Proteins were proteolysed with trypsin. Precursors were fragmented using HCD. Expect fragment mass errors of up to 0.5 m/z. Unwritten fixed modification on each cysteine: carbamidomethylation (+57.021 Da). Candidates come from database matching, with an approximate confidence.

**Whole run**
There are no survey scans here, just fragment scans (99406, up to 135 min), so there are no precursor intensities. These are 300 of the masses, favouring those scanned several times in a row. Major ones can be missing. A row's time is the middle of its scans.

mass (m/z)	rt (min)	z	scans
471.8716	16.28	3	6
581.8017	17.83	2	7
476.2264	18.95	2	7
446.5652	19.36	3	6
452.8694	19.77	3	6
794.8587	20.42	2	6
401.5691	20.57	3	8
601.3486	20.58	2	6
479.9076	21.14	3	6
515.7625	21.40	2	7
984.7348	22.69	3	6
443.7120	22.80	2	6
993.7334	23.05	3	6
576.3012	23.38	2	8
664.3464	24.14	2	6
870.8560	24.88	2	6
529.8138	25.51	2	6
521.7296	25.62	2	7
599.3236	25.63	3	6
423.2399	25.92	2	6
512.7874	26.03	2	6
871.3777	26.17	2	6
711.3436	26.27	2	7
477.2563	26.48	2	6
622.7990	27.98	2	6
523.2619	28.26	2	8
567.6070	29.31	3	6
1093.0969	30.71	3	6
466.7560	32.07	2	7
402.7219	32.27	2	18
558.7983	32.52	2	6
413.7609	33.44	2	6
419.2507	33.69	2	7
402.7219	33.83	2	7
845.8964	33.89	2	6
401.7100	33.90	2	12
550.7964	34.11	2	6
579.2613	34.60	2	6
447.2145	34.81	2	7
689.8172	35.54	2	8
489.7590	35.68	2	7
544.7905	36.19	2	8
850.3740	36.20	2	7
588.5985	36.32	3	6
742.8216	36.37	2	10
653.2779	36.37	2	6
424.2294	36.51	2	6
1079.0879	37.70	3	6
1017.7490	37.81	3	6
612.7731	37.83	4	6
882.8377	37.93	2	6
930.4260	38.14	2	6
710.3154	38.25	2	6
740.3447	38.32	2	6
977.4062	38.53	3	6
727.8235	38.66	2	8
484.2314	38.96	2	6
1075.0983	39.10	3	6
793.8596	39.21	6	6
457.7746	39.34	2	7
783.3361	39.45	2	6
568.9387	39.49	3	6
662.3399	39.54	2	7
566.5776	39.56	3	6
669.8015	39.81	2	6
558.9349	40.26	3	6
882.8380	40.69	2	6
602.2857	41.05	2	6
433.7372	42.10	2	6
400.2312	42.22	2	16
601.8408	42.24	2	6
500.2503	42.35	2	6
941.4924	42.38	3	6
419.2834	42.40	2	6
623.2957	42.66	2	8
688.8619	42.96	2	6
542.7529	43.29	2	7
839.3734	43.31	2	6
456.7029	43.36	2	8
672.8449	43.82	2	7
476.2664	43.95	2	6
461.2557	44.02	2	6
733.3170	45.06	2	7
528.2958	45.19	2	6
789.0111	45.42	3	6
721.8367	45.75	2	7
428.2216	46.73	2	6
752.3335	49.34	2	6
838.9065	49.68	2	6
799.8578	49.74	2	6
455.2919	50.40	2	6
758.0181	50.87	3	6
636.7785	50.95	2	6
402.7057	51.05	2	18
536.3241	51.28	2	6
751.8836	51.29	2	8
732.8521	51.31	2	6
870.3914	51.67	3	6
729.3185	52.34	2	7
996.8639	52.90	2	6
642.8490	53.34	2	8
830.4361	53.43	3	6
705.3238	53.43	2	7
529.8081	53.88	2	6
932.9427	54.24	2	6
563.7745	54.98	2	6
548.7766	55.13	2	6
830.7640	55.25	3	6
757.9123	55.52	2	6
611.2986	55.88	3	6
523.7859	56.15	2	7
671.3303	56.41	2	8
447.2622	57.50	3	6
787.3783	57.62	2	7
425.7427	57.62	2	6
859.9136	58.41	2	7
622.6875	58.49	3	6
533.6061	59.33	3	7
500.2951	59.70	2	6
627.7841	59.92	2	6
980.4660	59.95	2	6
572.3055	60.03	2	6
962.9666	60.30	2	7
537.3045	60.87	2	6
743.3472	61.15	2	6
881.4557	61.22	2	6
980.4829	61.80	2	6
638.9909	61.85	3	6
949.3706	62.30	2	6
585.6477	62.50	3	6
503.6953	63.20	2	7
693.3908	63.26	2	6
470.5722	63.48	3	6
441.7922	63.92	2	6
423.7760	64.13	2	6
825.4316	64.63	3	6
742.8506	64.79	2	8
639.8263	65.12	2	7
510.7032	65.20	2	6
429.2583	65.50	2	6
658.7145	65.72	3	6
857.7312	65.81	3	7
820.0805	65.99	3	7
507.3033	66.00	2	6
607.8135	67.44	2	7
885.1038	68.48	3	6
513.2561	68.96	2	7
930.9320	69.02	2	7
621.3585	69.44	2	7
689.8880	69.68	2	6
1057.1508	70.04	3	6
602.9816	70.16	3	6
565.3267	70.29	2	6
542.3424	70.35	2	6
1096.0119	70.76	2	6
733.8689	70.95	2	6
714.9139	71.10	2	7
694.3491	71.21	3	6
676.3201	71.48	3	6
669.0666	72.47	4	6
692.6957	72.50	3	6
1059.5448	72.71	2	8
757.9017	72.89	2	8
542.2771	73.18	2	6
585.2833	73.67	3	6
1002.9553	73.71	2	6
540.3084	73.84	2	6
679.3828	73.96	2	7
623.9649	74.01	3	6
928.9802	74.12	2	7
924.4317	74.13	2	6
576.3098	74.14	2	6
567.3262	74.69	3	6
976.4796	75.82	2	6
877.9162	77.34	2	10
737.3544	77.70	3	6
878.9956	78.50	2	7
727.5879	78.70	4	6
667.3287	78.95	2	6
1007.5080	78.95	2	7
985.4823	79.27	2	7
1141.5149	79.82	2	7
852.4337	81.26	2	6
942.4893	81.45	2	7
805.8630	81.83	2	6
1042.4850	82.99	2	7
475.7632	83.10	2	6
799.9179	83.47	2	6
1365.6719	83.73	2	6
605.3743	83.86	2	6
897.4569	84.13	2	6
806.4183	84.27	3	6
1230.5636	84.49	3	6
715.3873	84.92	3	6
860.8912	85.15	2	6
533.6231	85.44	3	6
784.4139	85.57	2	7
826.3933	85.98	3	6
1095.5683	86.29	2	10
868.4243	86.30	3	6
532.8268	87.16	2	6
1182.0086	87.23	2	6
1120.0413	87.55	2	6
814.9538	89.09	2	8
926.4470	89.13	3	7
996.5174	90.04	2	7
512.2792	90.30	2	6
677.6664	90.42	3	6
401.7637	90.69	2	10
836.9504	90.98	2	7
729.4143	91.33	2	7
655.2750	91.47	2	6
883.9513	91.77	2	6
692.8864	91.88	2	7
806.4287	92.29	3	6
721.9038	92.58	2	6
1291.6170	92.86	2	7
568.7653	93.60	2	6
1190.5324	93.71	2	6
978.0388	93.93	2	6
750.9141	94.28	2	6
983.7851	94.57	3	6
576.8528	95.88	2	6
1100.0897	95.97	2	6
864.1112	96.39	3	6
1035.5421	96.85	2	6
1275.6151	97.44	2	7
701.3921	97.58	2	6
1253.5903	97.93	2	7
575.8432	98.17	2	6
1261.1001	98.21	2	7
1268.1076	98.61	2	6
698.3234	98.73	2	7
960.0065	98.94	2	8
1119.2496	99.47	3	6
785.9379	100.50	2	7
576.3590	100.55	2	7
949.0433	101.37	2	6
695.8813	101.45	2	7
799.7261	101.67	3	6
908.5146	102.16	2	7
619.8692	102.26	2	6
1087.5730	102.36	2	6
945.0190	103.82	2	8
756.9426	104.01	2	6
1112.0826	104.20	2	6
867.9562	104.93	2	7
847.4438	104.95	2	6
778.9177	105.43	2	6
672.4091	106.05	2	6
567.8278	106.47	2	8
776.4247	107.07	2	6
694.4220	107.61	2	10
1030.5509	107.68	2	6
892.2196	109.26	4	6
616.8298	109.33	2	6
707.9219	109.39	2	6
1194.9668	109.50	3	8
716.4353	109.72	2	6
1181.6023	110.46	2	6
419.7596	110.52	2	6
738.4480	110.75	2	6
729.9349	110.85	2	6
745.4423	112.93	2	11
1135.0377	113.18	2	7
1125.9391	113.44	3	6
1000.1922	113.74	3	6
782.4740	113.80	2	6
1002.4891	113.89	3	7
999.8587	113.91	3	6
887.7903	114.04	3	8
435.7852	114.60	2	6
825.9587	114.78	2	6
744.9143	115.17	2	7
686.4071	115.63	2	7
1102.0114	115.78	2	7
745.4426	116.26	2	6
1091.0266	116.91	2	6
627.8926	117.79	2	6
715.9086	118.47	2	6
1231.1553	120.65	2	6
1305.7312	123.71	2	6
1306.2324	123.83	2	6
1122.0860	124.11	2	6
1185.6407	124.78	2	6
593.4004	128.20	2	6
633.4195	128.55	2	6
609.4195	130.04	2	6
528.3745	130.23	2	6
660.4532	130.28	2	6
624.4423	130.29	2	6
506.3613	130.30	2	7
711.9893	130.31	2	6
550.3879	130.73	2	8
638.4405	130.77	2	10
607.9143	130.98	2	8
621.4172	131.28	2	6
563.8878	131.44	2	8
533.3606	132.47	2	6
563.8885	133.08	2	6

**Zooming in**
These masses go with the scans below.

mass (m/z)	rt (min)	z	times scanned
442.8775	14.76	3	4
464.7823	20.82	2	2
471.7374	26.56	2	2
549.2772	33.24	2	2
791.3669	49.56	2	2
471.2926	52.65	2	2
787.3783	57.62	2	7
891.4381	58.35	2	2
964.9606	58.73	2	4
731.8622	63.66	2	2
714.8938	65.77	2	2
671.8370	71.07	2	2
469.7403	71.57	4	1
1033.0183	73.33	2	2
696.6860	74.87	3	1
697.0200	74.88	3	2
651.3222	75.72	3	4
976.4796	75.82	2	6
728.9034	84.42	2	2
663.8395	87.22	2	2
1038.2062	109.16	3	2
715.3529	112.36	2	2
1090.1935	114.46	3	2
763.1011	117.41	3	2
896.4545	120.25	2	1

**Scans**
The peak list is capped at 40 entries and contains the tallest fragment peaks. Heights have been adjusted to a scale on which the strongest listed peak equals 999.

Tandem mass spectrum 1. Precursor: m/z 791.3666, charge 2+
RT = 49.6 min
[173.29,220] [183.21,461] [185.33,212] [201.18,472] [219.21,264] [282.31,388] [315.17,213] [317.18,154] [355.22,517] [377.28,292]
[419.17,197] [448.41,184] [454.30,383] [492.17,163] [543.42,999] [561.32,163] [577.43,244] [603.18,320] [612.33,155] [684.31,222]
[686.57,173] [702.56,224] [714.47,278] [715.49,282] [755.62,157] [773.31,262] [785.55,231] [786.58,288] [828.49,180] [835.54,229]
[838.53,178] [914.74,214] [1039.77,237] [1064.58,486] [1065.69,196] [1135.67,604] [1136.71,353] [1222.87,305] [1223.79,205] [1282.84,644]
Matched peaks:
  377.28 y3 +TEK
  448.41 y4 +A
  577.43 y5 +E
  835.54 y7 +EE
  1064.58 y9 +ND
  1135.67 y10 +A
  1282.84 y11 +F
  201.18 b2 +VT
  183.21 b2-18
  282.31 b3-18
  173.29 a2
  1065.69 y9 isotope
  1136.71 y10 isotope
Match: VTVFANDEEEATEK (confident, 99%)

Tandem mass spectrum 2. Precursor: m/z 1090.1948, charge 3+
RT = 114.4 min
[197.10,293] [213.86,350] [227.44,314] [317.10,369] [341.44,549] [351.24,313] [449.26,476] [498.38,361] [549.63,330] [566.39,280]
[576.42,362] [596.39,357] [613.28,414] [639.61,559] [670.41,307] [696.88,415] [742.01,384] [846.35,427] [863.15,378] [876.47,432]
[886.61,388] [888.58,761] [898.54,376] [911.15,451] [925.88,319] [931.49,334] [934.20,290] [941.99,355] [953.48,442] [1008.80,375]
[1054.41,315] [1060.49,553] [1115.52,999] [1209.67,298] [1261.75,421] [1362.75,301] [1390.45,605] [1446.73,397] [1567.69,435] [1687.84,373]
Matched peaks: no ion series assigned
Match: unidentified

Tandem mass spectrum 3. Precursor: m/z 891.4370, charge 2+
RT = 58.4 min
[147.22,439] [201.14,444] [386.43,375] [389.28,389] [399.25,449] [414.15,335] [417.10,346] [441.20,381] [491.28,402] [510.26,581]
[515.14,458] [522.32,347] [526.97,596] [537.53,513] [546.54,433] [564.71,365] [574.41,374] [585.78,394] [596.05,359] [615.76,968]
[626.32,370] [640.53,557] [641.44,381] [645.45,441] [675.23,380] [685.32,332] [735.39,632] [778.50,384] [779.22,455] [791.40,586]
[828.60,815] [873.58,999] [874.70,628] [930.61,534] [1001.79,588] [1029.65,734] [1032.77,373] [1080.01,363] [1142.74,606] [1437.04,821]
Matched peaks:
  147.22 y1 +K
  645.45 y6
  930.61 y8 +ER
  1029.65 y9 +V
  1142.74 y10 +L
  778.50 y14^2+
  399.25 b4
  510.26 b5-17
  735.39 b7-18
Match: [-17.0265]-QDGDQLLVERPSDAQK (probable, 90%)

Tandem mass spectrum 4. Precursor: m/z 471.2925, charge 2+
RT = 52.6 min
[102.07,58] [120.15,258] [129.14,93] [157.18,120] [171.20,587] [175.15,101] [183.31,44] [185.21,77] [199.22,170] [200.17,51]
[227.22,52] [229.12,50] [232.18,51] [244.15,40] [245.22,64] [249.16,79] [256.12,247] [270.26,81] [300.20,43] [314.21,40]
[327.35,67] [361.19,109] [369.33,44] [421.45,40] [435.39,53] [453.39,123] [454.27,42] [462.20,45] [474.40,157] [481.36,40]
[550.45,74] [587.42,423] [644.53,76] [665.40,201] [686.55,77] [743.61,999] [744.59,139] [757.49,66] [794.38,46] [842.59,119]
Matched peaks:
  175.15 y1 +R
  232.18 y2 +G
  361.19 y3 +E
  474.40 y4 +I
  587.42 y5 +L
  686.55 y6 +V
  743.61 y7 +G
  842.59 y8 +V
  199.22 b2 +VV
  256.12 b3 +G
  157.18 y1-18
  171.20 a2
  327.35 a4
  744.59 y7 isotope
Match: VVGVLIEGR (confident, 99%)

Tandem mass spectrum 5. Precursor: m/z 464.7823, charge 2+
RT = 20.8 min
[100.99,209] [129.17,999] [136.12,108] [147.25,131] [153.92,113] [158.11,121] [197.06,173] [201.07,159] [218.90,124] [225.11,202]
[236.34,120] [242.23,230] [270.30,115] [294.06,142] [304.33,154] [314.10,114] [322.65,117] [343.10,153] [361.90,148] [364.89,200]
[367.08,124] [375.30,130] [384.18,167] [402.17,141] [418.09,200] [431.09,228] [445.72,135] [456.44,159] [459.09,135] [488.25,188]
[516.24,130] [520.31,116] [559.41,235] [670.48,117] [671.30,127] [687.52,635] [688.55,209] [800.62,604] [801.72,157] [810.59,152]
Matched peaks:
  304.33 y2 +ER
  375.30 y3 +A
  488.25 y4 +I
  559.41 y5 +A
  687.52 y6 +Q
  800.62 y7 +I
  242.23 b2 +KI
  158.11 y1-17
  670.48 y6-17
  688.55 y6 isotope
  801.72 y7 isotope
Match: KIQAIAER (confident, 99%)

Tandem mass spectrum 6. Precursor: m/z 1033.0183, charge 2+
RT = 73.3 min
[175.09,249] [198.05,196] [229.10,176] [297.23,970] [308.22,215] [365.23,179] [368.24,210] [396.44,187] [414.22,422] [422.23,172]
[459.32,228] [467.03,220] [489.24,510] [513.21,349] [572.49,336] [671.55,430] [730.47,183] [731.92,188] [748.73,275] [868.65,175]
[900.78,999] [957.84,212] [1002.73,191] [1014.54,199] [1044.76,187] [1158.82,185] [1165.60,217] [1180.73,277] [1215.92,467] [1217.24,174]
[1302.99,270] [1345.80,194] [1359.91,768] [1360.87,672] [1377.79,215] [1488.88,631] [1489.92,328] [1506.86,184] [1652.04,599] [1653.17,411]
Matched peaks:
  175.09 y1 +R
  459.32 y4 +NAV
  572.49 y5 +I
  671.55 y6 +V
  957.84 y9 +ASQ
  1044.76 y10 +S
  1158.82 y11 +N
  1215.92 y12 +G
  1302.99 y13 +S
  1359.91 y14 +G
  1488.88 y15 +E
  1652.04 y16 +Y
  414.22 b5
  868.65 y8-18
  297.23 b4-18
  396.44 b5-18
  1377.79 b15-17
  1360.87 y14 isotope
  1489.92 y15 isotope
  1653.17 y16 isotope
Match: GGVTVYEGSGNSASQVINAVR (confident, 99%)

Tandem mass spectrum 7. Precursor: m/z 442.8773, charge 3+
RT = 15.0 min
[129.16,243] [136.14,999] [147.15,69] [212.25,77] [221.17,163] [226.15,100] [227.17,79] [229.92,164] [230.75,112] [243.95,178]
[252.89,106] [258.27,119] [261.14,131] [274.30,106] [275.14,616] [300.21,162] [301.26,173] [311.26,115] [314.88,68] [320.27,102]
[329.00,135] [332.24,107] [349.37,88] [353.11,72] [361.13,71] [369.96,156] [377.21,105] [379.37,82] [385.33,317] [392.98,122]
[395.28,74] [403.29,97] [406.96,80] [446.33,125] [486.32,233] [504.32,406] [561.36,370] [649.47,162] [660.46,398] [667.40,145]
Matched peaks:
  147.15 y1 +K
  261.14 y2 +N
  332.24 y3 +A
  446.33 y4 +N
  561.36 y5 +D
  660.46 y6 +V
  275.14 b2 +HH
  403.29 b3 +Q
  504.32 b4 +T
  252.89 b4^2+
  667.40 b5 +Y
  129.16 y1-18
  385.33 b3-18
  486.32 b4-18
  136.14 imm. Y
Match: HHQTYVDNANK (confident, 99%)

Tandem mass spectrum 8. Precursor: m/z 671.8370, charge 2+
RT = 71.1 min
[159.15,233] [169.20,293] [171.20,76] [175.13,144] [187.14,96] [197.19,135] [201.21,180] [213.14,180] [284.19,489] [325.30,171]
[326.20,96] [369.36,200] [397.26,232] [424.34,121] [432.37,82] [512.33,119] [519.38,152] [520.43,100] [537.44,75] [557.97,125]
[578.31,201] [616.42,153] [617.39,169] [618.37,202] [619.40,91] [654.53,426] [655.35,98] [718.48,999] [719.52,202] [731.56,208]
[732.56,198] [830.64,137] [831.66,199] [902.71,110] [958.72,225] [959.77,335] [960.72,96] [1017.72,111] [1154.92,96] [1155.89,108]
Matched peaks:
  175.13 y1 +R
  718.48 y6
  831.66 y7 +L
  902.71 y8 +A
  1017.72 y9 +D
  557.97 y10^2+ +P
  512.33 b5
  201.21 a2
  719.52 y6 isotope
Match: DLPDALPADM[+15.9949]IR (confident, 99%)

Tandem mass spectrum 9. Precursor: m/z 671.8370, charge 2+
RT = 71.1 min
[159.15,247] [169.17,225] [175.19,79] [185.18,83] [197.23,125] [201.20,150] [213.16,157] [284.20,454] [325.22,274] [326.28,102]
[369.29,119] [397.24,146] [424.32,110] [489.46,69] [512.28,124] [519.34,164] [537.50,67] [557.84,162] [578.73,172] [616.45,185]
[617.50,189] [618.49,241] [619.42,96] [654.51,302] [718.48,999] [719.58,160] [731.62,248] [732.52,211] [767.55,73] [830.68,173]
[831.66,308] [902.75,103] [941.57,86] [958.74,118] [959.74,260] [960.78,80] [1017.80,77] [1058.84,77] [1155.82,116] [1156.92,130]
The same precursor as scan 8 and at about the same time. The peaks in common include that scan's b5, y1, y6, y7, y8, y9 and y10^2+.
Matched peaks:
  175.19 y1 +R
  718.48 y6
  831.66 y7 +L
  902.75 y8 +A
  1017.80 y9 +D
  557.84 y10^2+ +P
  512.28 b5
  201.20 a2
  719.58 y6 isotope
Match: DLPDALPADM[+15.9949]IR (confident, 99%)

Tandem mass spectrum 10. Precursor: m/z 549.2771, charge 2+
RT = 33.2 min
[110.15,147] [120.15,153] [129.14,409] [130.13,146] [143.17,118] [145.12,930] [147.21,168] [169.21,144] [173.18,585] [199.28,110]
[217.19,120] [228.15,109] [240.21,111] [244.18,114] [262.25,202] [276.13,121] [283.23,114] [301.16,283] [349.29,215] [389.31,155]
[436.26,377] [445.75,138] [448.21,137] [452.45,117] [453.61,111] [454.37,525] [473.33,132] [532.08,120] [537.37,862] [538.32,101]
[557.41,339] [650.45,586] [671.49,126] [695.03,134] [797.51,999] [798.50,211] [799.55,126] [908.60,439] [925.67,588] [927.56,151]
Matched peaks:
  147.21 y1 +K
  262.25 y2 +D
  349.29 y3 +S
  436.26 y4 +S
  537.37 y5 +T
  650.45 y6 +I
  797.51 y7 +F
  925.67 y8 +Q
  173.18 b2 +TA
  301.16 b3 +Q
  448.21 b4 +F
  129.14 y1-18
  244.18 y2-18
  283.23 b3-18
  145.12 a2
  120.15 imm. F
  538.32 y5 isotope
  798.50 y7 isotope
Match: TAQFITSSDK (confident, 99%)

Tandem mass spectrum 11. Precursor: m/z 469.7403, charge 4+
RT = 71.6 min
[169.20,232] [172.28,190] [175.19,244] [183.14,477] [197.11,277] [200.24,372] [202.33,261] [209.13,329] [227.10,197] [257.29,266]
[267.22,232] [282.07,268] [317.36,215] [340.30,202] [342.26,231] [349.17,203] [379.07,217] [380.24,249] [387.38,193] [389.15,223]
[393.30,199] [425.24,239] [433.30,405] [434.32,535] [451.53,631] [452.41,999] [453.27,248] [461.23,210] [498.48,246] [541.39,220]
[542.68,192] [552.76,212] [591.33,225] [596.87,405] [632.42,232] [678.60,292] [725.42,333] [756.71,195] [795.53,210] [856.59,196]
Matched peaks:
  389.15 y3 +LEK
  632.42 y5 +KD
  795.53 y6 +Y
  498.48 y11^3+
  200.24 b2 +AQ
  541.39 b9^2+
  183.14 b2-17
  856.59 b14-18^2+
  172.28 a2
Match: AQIAHFFEHYKDLEK (likely, 75%)

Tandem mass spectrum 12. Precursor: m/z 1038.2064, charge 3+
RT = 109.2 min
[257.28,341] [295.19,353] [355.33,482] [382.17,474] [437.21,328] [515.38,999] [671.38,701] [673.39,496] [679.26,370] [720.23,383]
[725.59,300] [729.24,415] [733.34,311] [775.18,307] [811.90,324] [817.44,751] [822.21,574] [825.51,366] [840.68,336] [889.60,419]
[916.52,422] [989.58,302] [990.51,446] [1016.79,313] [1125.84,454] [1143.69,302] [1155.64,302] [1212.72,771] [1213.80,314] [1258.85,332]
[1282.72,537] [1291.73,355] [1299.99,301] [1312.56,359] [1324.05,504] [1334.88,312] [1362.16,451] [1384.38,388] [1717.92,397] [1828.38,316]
Matched peaks: no ion series assigned
Match: not identified

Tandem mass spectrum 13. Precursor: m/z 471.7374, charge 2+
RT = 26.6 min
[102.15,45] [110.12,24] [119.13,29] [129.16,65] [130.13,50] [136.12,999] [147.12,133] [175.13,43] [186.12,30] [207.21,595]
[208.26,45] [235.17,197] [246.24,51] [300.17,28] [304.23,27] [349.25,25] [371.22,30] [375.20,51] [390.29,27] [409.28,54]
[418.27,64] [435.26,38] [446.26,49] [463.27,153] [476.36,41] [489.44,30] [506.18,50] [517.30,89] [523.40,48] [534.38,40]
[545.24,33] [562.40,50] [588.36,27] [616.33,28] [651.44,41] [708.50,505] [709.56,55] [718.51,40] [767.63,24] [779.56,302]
Matched peaks:
  147.12 y1 +K
  246.24 y2 +V
  409.28 y3 +Y
  523.40 y4 +N
  651.44 y6 +GA
  708.50 y7 +G
  779.56 y8 +A
  390.29 y8^2+
  235.17 b2 +YA
  349.25 b4 +GG
  534.38 b6 +AN
  129.16 y1-18
  517.30 b6-17
  207.21 a2
  709.56 y7 isotope
Match: YAGGANYVK (confident, 99%)

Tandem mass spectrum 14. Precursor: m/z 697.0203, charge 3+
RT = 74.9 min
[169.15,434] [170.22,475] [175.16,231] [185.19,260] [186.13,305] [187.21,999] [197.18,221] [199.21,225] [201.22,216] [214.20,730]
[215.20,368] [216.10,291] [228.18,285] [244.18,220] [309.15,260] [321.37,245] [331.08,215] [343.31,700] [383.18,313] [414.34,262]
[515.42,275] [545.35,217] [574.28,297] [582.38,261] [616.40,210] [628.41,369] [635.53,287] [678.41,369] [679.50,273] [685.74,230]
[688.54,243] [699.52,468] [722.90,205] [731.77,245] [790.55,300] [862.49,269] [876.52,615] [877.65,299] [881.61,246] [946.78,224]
Matched peaks:
  343.31 y3 +PVK
  515.42 y5 +TA
  628.41 y6 +L
  699.52 y7 +A
  545.35 y10^2+ +FNE
  881.61 y16^2+
  214.20 b2 +VN
  197.18 b2-17
  186.13 a2
  414.34 y4 or b4
Match: VNLSDM[+15.9949]HSVFNEALTAPVK picked at isotope +1 (probable, 90%)

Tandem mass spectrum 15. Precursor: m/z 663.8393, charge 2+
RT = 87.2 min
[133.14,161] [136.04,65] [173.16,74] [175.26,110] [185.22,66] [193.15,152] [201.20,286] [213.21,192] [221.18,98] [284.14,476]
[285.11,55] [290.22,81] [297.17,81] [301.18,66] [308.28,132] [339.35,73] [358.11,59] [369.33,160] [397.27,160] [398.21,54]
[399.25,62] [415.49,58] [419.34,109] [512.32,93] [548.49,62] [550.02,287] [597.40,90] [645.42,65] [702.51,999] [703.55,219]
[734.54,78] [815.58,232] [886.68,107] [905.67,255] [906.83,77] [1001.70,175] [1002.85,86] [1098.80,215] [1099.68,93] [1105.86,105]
Compared with scan 8, this peptide measures about 16.00 Da lighter. Recurring here: scan 8's b5 and y1. Moved by the same mass, divided by the ion's charge: that scan's y6 to 702.51, y7 to 815.58, y8 to 886.68, y9 to 1001.70, y10^2+ to 550.02.
Matched peaks:
  175.26 y1 +R
  419.34 y3 +MI
  702.51 y6 +PAD
  815.58 y7 +L
  886.68 y8 +A
  1001.70 y9 +D
  1098.80 y10 +P
  550.02 y10^2+
  512.32 b5
  399.25 y7-18^2+
  308.28 b3-18
  201.20 a2
  597.40 y11-18^2+ or a6
  703.55 y6 isotope
  1002.85 y9 isotope
  1099.68 y10 isotope
Match: DLPDALPADMIR (confident, 99%)

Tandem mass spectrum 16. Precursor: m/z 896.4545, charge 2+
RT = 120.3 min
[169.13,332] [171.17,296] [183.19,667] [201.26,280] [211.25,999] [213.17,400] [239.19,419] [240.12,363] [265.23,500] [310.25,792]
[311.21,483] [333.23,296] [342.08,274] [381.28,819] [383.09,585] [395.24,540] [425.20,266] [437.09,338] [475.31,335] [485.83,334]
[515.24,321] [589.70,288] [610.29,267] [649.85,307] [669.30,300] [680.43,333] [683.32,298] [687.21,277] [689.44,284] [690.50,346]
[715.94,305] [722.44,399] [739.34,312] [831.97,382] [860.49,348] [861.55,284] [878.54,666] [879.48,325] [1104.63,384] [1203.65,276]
Matched peaks:
  265.23 y2 +VF
  475.31 y4 +PI
  687.21 y6 +VL
  689.44 b7
  1104.63 b12
  1203.65 b13 +V
  669.30 y6-18
Match: GVTVDCGGDSVGVLPIVF picked at isotope +1 (likely, 75%)

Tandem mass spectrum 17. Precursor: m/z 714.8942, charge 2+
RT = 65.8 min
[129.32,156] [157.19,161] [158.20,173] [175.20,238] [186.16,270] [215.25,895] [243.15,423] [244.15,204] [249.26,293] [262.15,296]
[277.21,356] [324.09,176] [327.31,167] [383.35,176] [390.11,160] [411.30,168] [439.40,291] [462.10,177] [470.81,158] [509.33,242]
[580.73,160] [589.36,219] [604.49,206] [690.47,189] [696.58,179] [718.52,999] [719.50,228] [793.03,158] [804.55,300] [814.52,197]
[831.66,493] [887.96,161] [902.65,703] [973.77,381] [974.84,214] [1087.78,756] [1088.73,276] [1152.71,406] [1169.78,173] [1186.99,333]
Matched peaks:
  175.20 y1 +R
  262.15 y2 +S
  604.49 y5 +QTL
  718.52 y6 +N
  831.66 y7 +I
  902.65 y8 +A
  973.77 y9 +A
  1087.78 y10 +N
  1186.99 y11 +V
  243.15 b2 +EI
  157.19 y1-18
  158.20 y1-17
  814.52 y7-17
  1169.78 y11-17
  439.40 b4-17
  509.33 b5-18
  215.25 a2
  719.50 y6 isotope
  974.84 y9 isotope
  1088.73 y10 isotope
Match: EIVNAAINQTLSR (confident, 99%)

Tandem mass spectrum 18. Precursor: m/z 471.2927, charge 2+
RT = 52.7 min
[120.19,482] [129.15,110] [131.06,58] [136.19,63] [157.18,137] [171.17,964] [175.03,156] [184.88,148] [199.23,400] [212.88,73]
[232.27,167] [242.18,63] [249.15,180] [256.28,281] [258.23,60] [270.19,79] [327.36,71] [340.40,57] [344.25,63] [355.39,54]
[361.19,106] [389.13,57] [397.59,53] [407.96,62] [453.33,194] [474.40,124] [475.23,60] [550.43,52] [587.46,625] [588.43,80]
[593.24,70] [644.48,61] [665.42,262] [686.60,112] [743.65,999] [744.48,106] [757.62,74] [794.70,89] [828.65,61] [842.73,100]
The same precursor as scan 4 and at about the same time. Shared peaks include that scan's b3, y2, y3, y4, y5, y6, y7 and y8.
Matched peaks:
  232.27 y2 +GR
  361.19 y3 +E
  474.40 y4 +I
  587.46 y5 +L
  686.60 y6 +V
  743.65 y7 +G
  842.73 y8 +V
  199.23 b2 +VV
  256.28 b3 +G
  355.39 b4 +V
  157.18 y1-18
  344.25 y3-17
  171.17 a2
  327.36 a4
  588.43 y5 isotope
  744.48 y7 isotope
Match: VVGVLIEGR (confident, 99%)

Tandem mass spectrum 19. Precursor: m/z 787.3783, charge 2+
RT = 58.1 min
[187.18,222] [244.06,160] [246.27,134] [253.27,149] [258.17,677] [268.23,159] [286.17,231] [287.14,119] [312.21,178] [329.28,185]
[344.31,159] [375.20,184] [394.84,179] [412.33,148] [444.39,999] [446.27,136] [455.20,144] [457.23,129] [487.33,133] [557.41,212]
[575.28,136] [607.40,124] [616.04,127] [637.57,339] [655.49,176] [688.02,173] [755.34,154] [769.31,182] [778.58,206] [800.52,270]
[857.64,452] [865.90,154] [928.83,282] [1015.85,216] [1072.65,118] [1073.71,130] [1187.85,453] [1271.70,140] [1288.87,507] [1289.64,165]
Matched peaks:
  375.20 y3 +LDK
  446.27 y4 +A
  575.28 y5 +E
  800.52 y7 +PQ
  857.64 y8 +G
  928.83 y9 +A
  1015.85 y10 +S
  1072.65 y11 +G
  1187.85 y12 +D
  1288.87 y13 +T
  286.17 b2 +VW
  557.41 y5-18
  1271.70 y13-17
  268.23 b2-18
  258.17 a2
  778.58 parent-18^2+
Match: VWTDGSAGPQEALDK (confident, 99%)

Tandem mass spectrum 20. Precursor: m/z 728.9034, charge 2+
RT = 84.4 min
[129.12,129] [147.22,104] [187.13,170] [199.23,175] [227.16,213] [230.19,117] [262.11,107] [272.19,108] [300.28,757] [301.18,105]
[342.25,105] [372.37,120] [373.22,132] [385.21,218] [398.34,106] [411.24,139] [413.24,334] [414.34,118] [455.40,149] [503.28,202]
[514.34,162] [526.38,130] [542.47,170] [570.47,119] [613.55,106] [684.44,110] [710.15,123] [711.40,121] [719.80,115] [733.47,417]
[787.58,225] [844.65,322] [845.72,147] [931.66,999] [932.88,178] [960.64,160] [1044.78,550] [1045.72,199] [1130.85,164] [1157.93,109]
Matched peaks:
  147.22 y1 +K
  262.11 y2 +D
  503.28 y4 +LQ
  787.58 y8
  844.65 y9 +G
  931.66 y10 +S
  1044.78 y11 +L
  1157.93 y12 +L
  187.13 b2 +AD
  300.28 b3 +L
  413.24 b4 +L
  526.38 b5 +L
  613.55 b6 +S
  129.12 y1-18
  372.37 y3-18
  373.22 y3-17
  272.19 a3
  385.21 a4 or y8-18^2+
  414.34 b4 isotope
  845.72 y9 isotope
  1045.72 y11 isotope
Match: ADLLLSGGGGLLQDK (confident, 99%)

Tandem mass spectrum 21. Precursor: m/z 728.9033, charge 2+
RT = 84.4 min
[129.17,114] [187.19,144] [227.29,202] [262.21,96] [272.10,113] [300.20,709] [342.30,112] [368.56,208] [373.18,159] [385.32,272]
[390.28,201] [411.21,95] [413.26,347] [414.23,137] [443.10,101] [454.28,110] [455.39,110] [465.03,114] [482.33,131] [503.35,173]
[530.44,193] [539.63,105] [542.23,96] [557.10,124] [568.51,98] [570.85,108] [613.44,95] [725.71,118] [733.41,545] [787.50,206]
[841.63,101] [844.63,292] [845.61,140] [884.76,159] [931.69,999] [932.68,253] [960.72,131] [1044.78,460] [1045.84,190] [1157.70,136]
Same precursor as scan 20 and at about the same time. The peaks in common include that scan's b6, y2, y4, y8, y9, y10, y11 and y12.
Matched peaks:
  262.21 y2 +DK
  390.28 y3 +Q
  503.35 y4 +L
  787.50 y8
  844.63 y9 +G
  931.69 y10 +S
  1044.78 y11 +L
  1157.70 y12 +L
  187.19 b2 +AD
  300.20 b3 +L
  413.26 b4 +L
  613.44 b6 +LS
  841.63 b10
  129.17 y1-18
  373.18 y3-17
  272.10 a3
  385.32 a4
  414.23 b4 isotope
  845.61 y9 isotope
  932.68 y10 isotope
  1045.84 y11 isotope
Match: ADLLLSGGGGLLQDK (confident, 99%)

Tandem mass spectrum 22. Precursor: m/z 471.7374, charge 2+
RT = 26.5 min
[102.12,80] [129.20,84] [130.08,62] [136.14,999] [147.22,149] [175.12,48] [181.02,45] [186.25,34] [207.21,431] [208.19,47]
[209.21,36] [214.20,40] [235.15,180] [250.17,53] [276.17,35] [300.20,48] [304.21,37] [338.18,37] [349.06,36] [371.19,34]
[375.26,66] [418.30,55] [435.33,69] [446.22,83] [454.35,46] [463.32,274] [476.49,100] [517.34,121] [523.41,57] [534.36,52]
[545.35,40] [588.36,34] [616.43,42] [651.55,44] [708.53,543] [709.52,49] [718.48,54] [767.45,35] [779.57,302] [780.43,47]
Same precursor as scan 13 and at about the same time. Recurring here: that scan's b2, b6, y1, y4, y6, y7 and y8.
Matched peaks:
  147.22 y1 +K
  523.41 y4 +NYV
  651.55 y6 +GA
  708.53 y7 +G
  779.57 y8 +A
  235.15 b2 +YA
  534.36 b6
  129.20 y1-18
  517.34 b6-17
  207.21 a2
  709.52 y7 isotope
  780.43 y8 isotope
Match: YAGGANYVK (confident, 99%)

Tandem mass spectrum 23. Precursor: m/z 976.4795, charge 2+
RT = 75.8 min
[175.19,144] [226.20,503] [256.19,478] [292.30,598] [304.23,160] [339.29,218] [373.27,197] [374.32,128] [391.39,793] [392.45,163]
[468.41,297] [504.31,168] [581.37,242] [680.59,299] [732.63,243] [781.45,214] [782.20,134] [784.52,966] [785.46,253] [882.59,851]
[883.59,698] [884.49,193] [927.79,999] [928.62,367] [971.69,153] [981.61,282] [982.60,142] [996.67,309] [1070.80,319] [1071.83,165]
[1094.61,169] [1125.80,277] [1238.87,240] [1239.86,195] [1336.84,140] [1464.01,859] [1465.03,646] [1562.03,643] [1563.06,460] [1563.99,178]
Matched peaks:
  175.19 y1 +R
  304.23 y2 +E
  504.31 y4 +AE
  785.46 y6 +NS[+79.9663]
  882.59 y7 +P
  981.61 y8 +V
  1094.61 y9 +I
  1336.84 y11 +LE
  1562.03 y13 +PQ
  781.45 y13^2+
  292.30 b2 +YK
  391.39 b3 +V
  971.69 b8
  1070.80 b9 +V
  784.52 y7-98
  996.67 y9-98
  1125.80 y10-98
  1238.87 y11-98
  1464.01 y13-98
  732.63 y13-98^2+
  373.27 b3-18
  927.79 parent-98^2+
  392.45 b3 isotope
  982.60 y8 isotope
  1071.83 b9 isotope
  1239.86 y11-98 isotope
  1465.03 y13-98 isotope
  1563.06 y13 isotope
Match: YKVPQLEIVPNS[+79.9663]AEER (confident, 99%)

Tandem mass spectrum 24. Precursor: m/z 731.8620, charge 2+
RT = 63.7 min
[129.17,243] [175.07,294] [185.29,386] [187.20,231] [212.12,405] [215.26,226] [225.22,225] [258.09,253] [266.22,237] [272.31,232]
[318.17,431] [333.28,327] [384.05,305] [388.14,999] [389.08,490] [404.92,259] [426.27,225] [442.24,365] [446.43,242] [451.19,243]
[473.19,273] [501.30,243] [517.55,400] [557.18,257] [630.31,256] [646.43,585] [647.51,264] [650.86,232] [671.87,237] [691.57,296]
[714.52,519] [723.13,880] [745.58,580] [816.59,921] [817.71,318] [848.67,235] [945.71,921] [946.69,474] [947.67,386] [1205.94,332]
Matched peaks:
  175.07 y1 +R
  333.28 y3 +GT
  446.43 y4 +L
  517.55 y5 +A
  646.43 y6 +E
  745.58 y7 +V
  816.59 y8 +A
  945.71 y9 +E
  1205.94 y11 +M[+15.9949]I
  258.09 b2 +QE
  388.14 b3-17
  501.30 b4-17
  630.31 b5-17
  723.13 parent-18^2+
  817.71 y8 isotope
  946.69 y9 isotope
Match: QEM[+15.9949]IEAVEALGTR (confident, 99%)

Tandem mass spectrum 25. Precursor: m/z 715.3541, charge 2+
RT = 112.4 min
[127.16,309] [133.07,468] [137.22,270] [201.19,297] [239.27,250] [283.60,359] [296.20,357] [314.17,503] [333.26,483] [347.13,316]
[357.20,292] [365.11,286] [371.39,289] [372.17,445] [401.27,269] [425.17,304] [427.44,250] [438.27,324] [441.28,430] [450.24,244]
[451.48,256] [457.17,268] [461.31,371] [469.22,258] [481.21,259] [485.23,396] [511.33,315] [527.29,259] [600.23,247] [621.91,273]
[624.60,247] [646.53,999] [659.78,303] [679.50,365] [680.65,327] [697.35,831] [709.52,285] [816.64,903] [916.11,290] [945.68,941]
Against scan 24, the neutral mass is about 33.02 Da lighter. Shared peaks include scan 24's y3, y6, y8 and y9.
Matched peaks:
  333.26 y3 +GTR
  646.53 y6 +EAL
  816.64 y8 +AV
  945.68 y9 +E
  372.17 b3 +[-17.0265]-QEM
  485.23 b4 +I
  457.17 a4
Match: [-17.0265]-QEMIEAVEALGTR (probable, 95%)

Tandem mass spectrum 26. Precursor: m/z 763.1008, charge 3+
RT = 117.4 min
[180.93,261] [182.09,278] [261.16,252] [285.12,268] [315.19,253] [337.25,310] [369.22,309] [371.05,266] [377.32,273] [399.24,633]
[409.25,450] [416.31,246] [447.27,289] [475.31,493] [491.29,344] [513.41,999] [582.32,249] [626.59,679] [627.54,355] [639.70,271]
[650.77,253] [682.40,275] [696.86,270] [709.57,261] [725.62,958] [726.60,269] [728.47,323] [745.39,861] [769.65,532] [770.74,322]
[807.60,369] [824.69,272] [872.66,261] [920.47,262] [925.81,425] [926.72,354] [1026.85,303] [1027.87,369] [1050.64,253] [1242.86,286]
Matched peaks:
  416.31 y4
  513.41 y5 +P
  626.59 y6 +L
  725.62 y7 +V
  824.69 y8 +V
  925.81 y9 +T
  1050.64 b12
  582.32 b13^2+ +L
  807.60 y8-17
  627.54 y6 isotope
  726.60 y7 isotope
Match: AAGGNPAQIAAQLAQTVVLPAGIR (probable, 90%)

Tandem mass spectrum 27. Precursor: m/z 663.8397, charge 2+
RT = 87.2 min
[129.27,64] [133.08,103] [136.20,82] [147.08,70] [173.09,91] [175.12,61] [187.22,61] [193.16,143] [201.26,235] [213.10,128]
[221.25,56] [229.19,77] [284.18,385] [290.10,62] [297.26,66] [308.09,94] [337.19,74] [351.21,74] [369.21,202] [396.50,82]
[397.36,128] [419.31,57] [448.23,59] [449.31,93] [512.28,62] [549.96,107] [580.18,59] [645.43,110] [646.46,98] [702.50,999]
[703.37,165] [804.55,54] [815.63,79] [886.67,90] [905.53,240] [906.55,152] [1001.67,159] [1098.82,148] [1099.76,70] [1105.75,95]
The same precursor as scan 15 and at about the same time. Recurring here: that scan's y1, y3, y6, y7, y8, y9, y10 and y10^2+.
Matched peaks:
  175.12 y1 +R
  419.31 y3 +MI
  702.50 y6 +PAD
  815.63 y7 +L
  886.67 y8 +A
  1001.67 y9 +D
  1098.82 y10 +P
  549.96 y10^2+
  229.19 b2 +DL
  512.28 b5 +PDA
  201.26 a2
  703.37 y6 isotope
  1099.76 y10 isotope
Match: DLPDALPADMIR (confident, 99%)

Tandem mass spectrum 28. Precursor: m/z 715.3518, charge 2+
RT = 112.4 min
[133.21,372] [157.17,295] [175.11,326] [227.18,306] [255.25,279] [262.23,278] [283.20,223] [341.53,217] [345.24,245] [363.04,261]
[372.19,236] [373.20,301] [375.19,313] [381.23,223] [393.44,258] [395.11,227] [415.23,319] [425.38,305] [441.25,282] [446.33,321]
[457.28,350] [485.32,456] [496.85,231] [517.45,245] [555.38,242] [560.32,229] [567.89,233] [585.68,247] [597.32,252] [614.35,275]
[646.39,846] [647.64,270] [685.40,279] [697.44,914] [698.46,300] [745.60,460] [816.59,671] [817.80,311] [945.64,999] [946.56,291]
The same precursor as scan 25 and at about the same time. Shared peaks include that scan's b3, b4, y6, y8 and y9.
Matched peaks:
  175.11 y1 +R
  446.33 y4 +LGT
  517.45 y5 +A
  646.39 y6 +E
  745.60 y7 +V
  373.20 y7^2+
  816.59 y8 +A
  945.64 y9 +E
  372.19 b3 +[-17.0265]-QEM
  485.32 b4 +I
  614.35 b5 +E
  685.40 b6 +A
  157.17 y1-18
  597.32 b5-17
  457.28 a4
  946.56 y9 isotope
Match: [-17.0265]-QEMIEAVEALGTR (confident, 99%)

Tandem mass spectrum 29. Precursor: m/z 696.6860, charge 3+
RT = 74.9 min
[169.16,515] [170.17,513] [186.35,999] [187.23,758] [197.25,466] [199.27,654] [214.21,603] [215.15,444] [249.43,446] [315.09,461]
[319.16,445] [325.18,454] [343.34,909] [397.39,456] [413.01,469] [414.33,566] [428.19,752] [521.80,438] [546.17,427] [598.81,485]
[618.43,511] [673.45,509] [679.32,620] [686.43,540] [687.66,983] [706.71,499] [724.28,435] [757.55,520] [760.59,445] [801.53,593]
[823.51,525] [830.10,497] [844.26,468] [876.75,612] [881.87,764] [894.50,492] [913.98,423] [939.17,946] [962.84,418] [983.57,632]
Matched peaks:
  343.34 y3 +PVK
  881.87 y16^2+
  214.21 b2 +VN
  414.33 y4 or b4
Match: VNLSDM[+15.9949]HSVFNEALTAPVK (probable, 90%)

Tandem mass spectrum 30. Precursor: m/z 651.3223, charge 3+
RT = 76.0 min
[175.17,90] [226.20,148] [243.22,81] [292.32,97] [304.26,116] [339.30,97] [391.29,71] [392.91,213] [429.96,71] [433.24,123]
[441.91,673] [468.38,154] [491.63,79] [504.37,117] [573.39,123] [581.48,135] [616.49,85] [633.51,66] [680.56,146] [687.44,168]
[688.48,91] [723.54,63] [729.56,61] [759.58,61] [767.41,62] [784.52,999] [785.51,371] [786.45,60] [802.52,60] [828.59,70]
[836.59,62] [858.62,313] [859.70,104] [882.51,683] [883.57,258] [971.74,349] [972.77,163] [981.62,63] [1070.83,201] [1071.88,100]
Same neutral mass as scan 23, at another charge and at about the same time. Recurring here: that scan's b3, b8, b9, y1, y2, y4, y7 and y8.
Matched peaks:
  175.17 y1 +R
  304.26 y2 +E
  433.24 y3 +E
  504.37 y4 +A
  882.51 y7 +PNS[+79.9663]
  441.91 y7^2+
  981.62 y8 +V
  491.63 y8^2+
  292.32 b2 +YK
  391.29 b3 +V
  616.49 b5 +PQ
  729.56 b6 +L
  858.62 b7 +E
  429.96 b7^2+
  971.74 b8 +I
  1070.83 b9 +V
  573.39 y5-98
  687.44 y6-98
  767.41 y6-18
  784.52 y7-98
  392.91 y7-98^2+
  688.48 y6-98 isotope
  859.70 b7 isotope
  972.77 b8 isotope
  1071.88 b9 isotope
Match: YKVPQLEIVPNS[+79.9663]AEER (confident, 99%)

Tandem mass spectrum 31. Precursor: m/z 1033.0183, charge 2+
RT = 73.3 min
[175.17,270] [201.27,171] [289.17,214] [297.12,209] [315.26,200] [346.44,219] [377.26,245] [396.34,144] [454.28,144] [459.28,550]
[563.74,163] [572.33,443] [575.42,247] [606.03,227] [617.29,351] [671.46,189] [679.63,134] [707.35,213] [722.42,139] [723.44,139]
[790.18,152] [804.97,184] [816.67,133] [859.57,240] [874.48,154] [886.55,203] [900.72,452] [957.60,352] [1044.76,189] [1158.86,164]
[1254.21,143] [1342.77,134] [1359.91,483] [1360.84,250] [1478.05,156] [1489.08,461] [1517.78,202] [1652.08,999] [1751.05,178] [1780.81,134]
Same precursor as scan 6 and at about the same time. Recurring here: that scan's y5, y6, y9, y10, y11, y14, y15 and y16.
Matched peaks:
  175.17 y1 +R
  459.28 y4 +NAV
  572.33 y5 +I
  671.46 y6 +V
  886.55 y8 +SQ
  957.60 y9 +A
  1044.76 y10 +S
  1158.86 y11 +N
  1359.91 y14 +GSG
  1489.08 y15 +E
  1652.08 y16 +Y
  1751.05 y17 +V
  315.26 b4
  1342.77 y14-17
  297.12 b4-18
  396.34 b5-18
  1360.84 y14 isotope
Match: GGVTVYEGSGNSASQVINAVR (confident, 99%)

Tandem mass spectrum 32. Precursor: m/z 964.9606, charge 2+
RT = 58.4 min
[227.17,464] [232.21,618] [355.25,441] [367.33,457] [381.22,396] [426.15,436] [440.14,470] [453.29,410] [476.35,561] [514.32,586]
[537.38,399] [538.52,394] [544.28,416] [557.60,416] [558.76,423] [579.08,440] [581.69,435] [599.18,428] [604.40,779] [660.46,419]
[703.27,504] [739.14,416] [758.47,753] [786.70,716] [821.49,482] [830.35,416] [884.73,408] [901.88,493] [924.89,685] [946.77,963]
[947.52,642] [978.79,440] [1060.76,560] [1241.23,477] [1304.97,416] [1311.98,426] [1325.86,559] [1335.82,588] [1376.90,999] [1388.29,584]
Matched peaks:
  232.21 y2 +GR
  476.35 y4 +ED
  604.40 y5 +Q
  355.25 b4
  1325.86 b14
  537.38 b6-17
Match: GPEAAQAAM[+15.9949]NAALIQEDGR (confident, 99%)

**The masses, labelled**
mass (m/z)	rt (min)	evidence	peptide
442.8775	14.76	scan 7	HHQTYVDNANK
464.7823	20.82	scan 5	KIQAIAER
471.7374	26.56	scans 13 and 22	YAGGANYVK
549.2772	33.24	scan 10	TAQFITSSDK
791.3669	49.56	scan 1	VTVFANDEEEATEK
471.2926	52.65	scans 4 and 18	VVGVLIEGR
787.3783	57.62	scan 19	VWTDGSAGPQEALDK
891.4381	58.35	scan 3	[-17.0265]-QDGDQLLVERPSDAQK
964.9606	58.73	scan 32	GPEAAQAAM[+15.9949]NAALIQEDGR
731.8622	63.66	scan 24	QEM[+15.9949]IEAVEALGTR
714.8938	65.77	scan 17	EIVNAAINQTLSR
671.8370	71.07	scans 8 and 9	DLPDALPADM[+15.9949]IR
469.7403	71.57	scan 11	AQIAHFFEHYKDLEK (uncertain)
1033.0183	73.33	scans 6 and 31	GGVTVYEGSGNSASQVINAVR
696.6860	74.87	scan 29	VNLSDM[+15.9949]HSVFNEALTAPVK
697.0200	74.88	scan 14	VNLSDM[+15.9949]HSVFNEALTAPVK picked at isotope +1
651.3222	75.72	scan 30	YKVPQLEIVPNS[+79.9663]AEER
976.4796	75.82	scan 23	YKVPQLEIVPNS[+79.9663]AEER
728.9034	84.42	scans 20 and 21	ADLLLSGGGGLLQDK
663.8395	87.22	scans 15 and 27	DLPDALPADMIR
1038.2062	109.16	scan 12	unassigned
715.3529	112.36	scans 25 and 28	[-17.0265]-QEMIEAVEALGTR
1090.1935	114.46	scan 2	unassigned
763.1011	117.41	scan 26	AAGGNPAQIAAQLAQTVVLPAGIR
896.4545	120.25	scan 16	GVTVDCGGDSVGVLPIVF picked at isotope +1 (uncertain)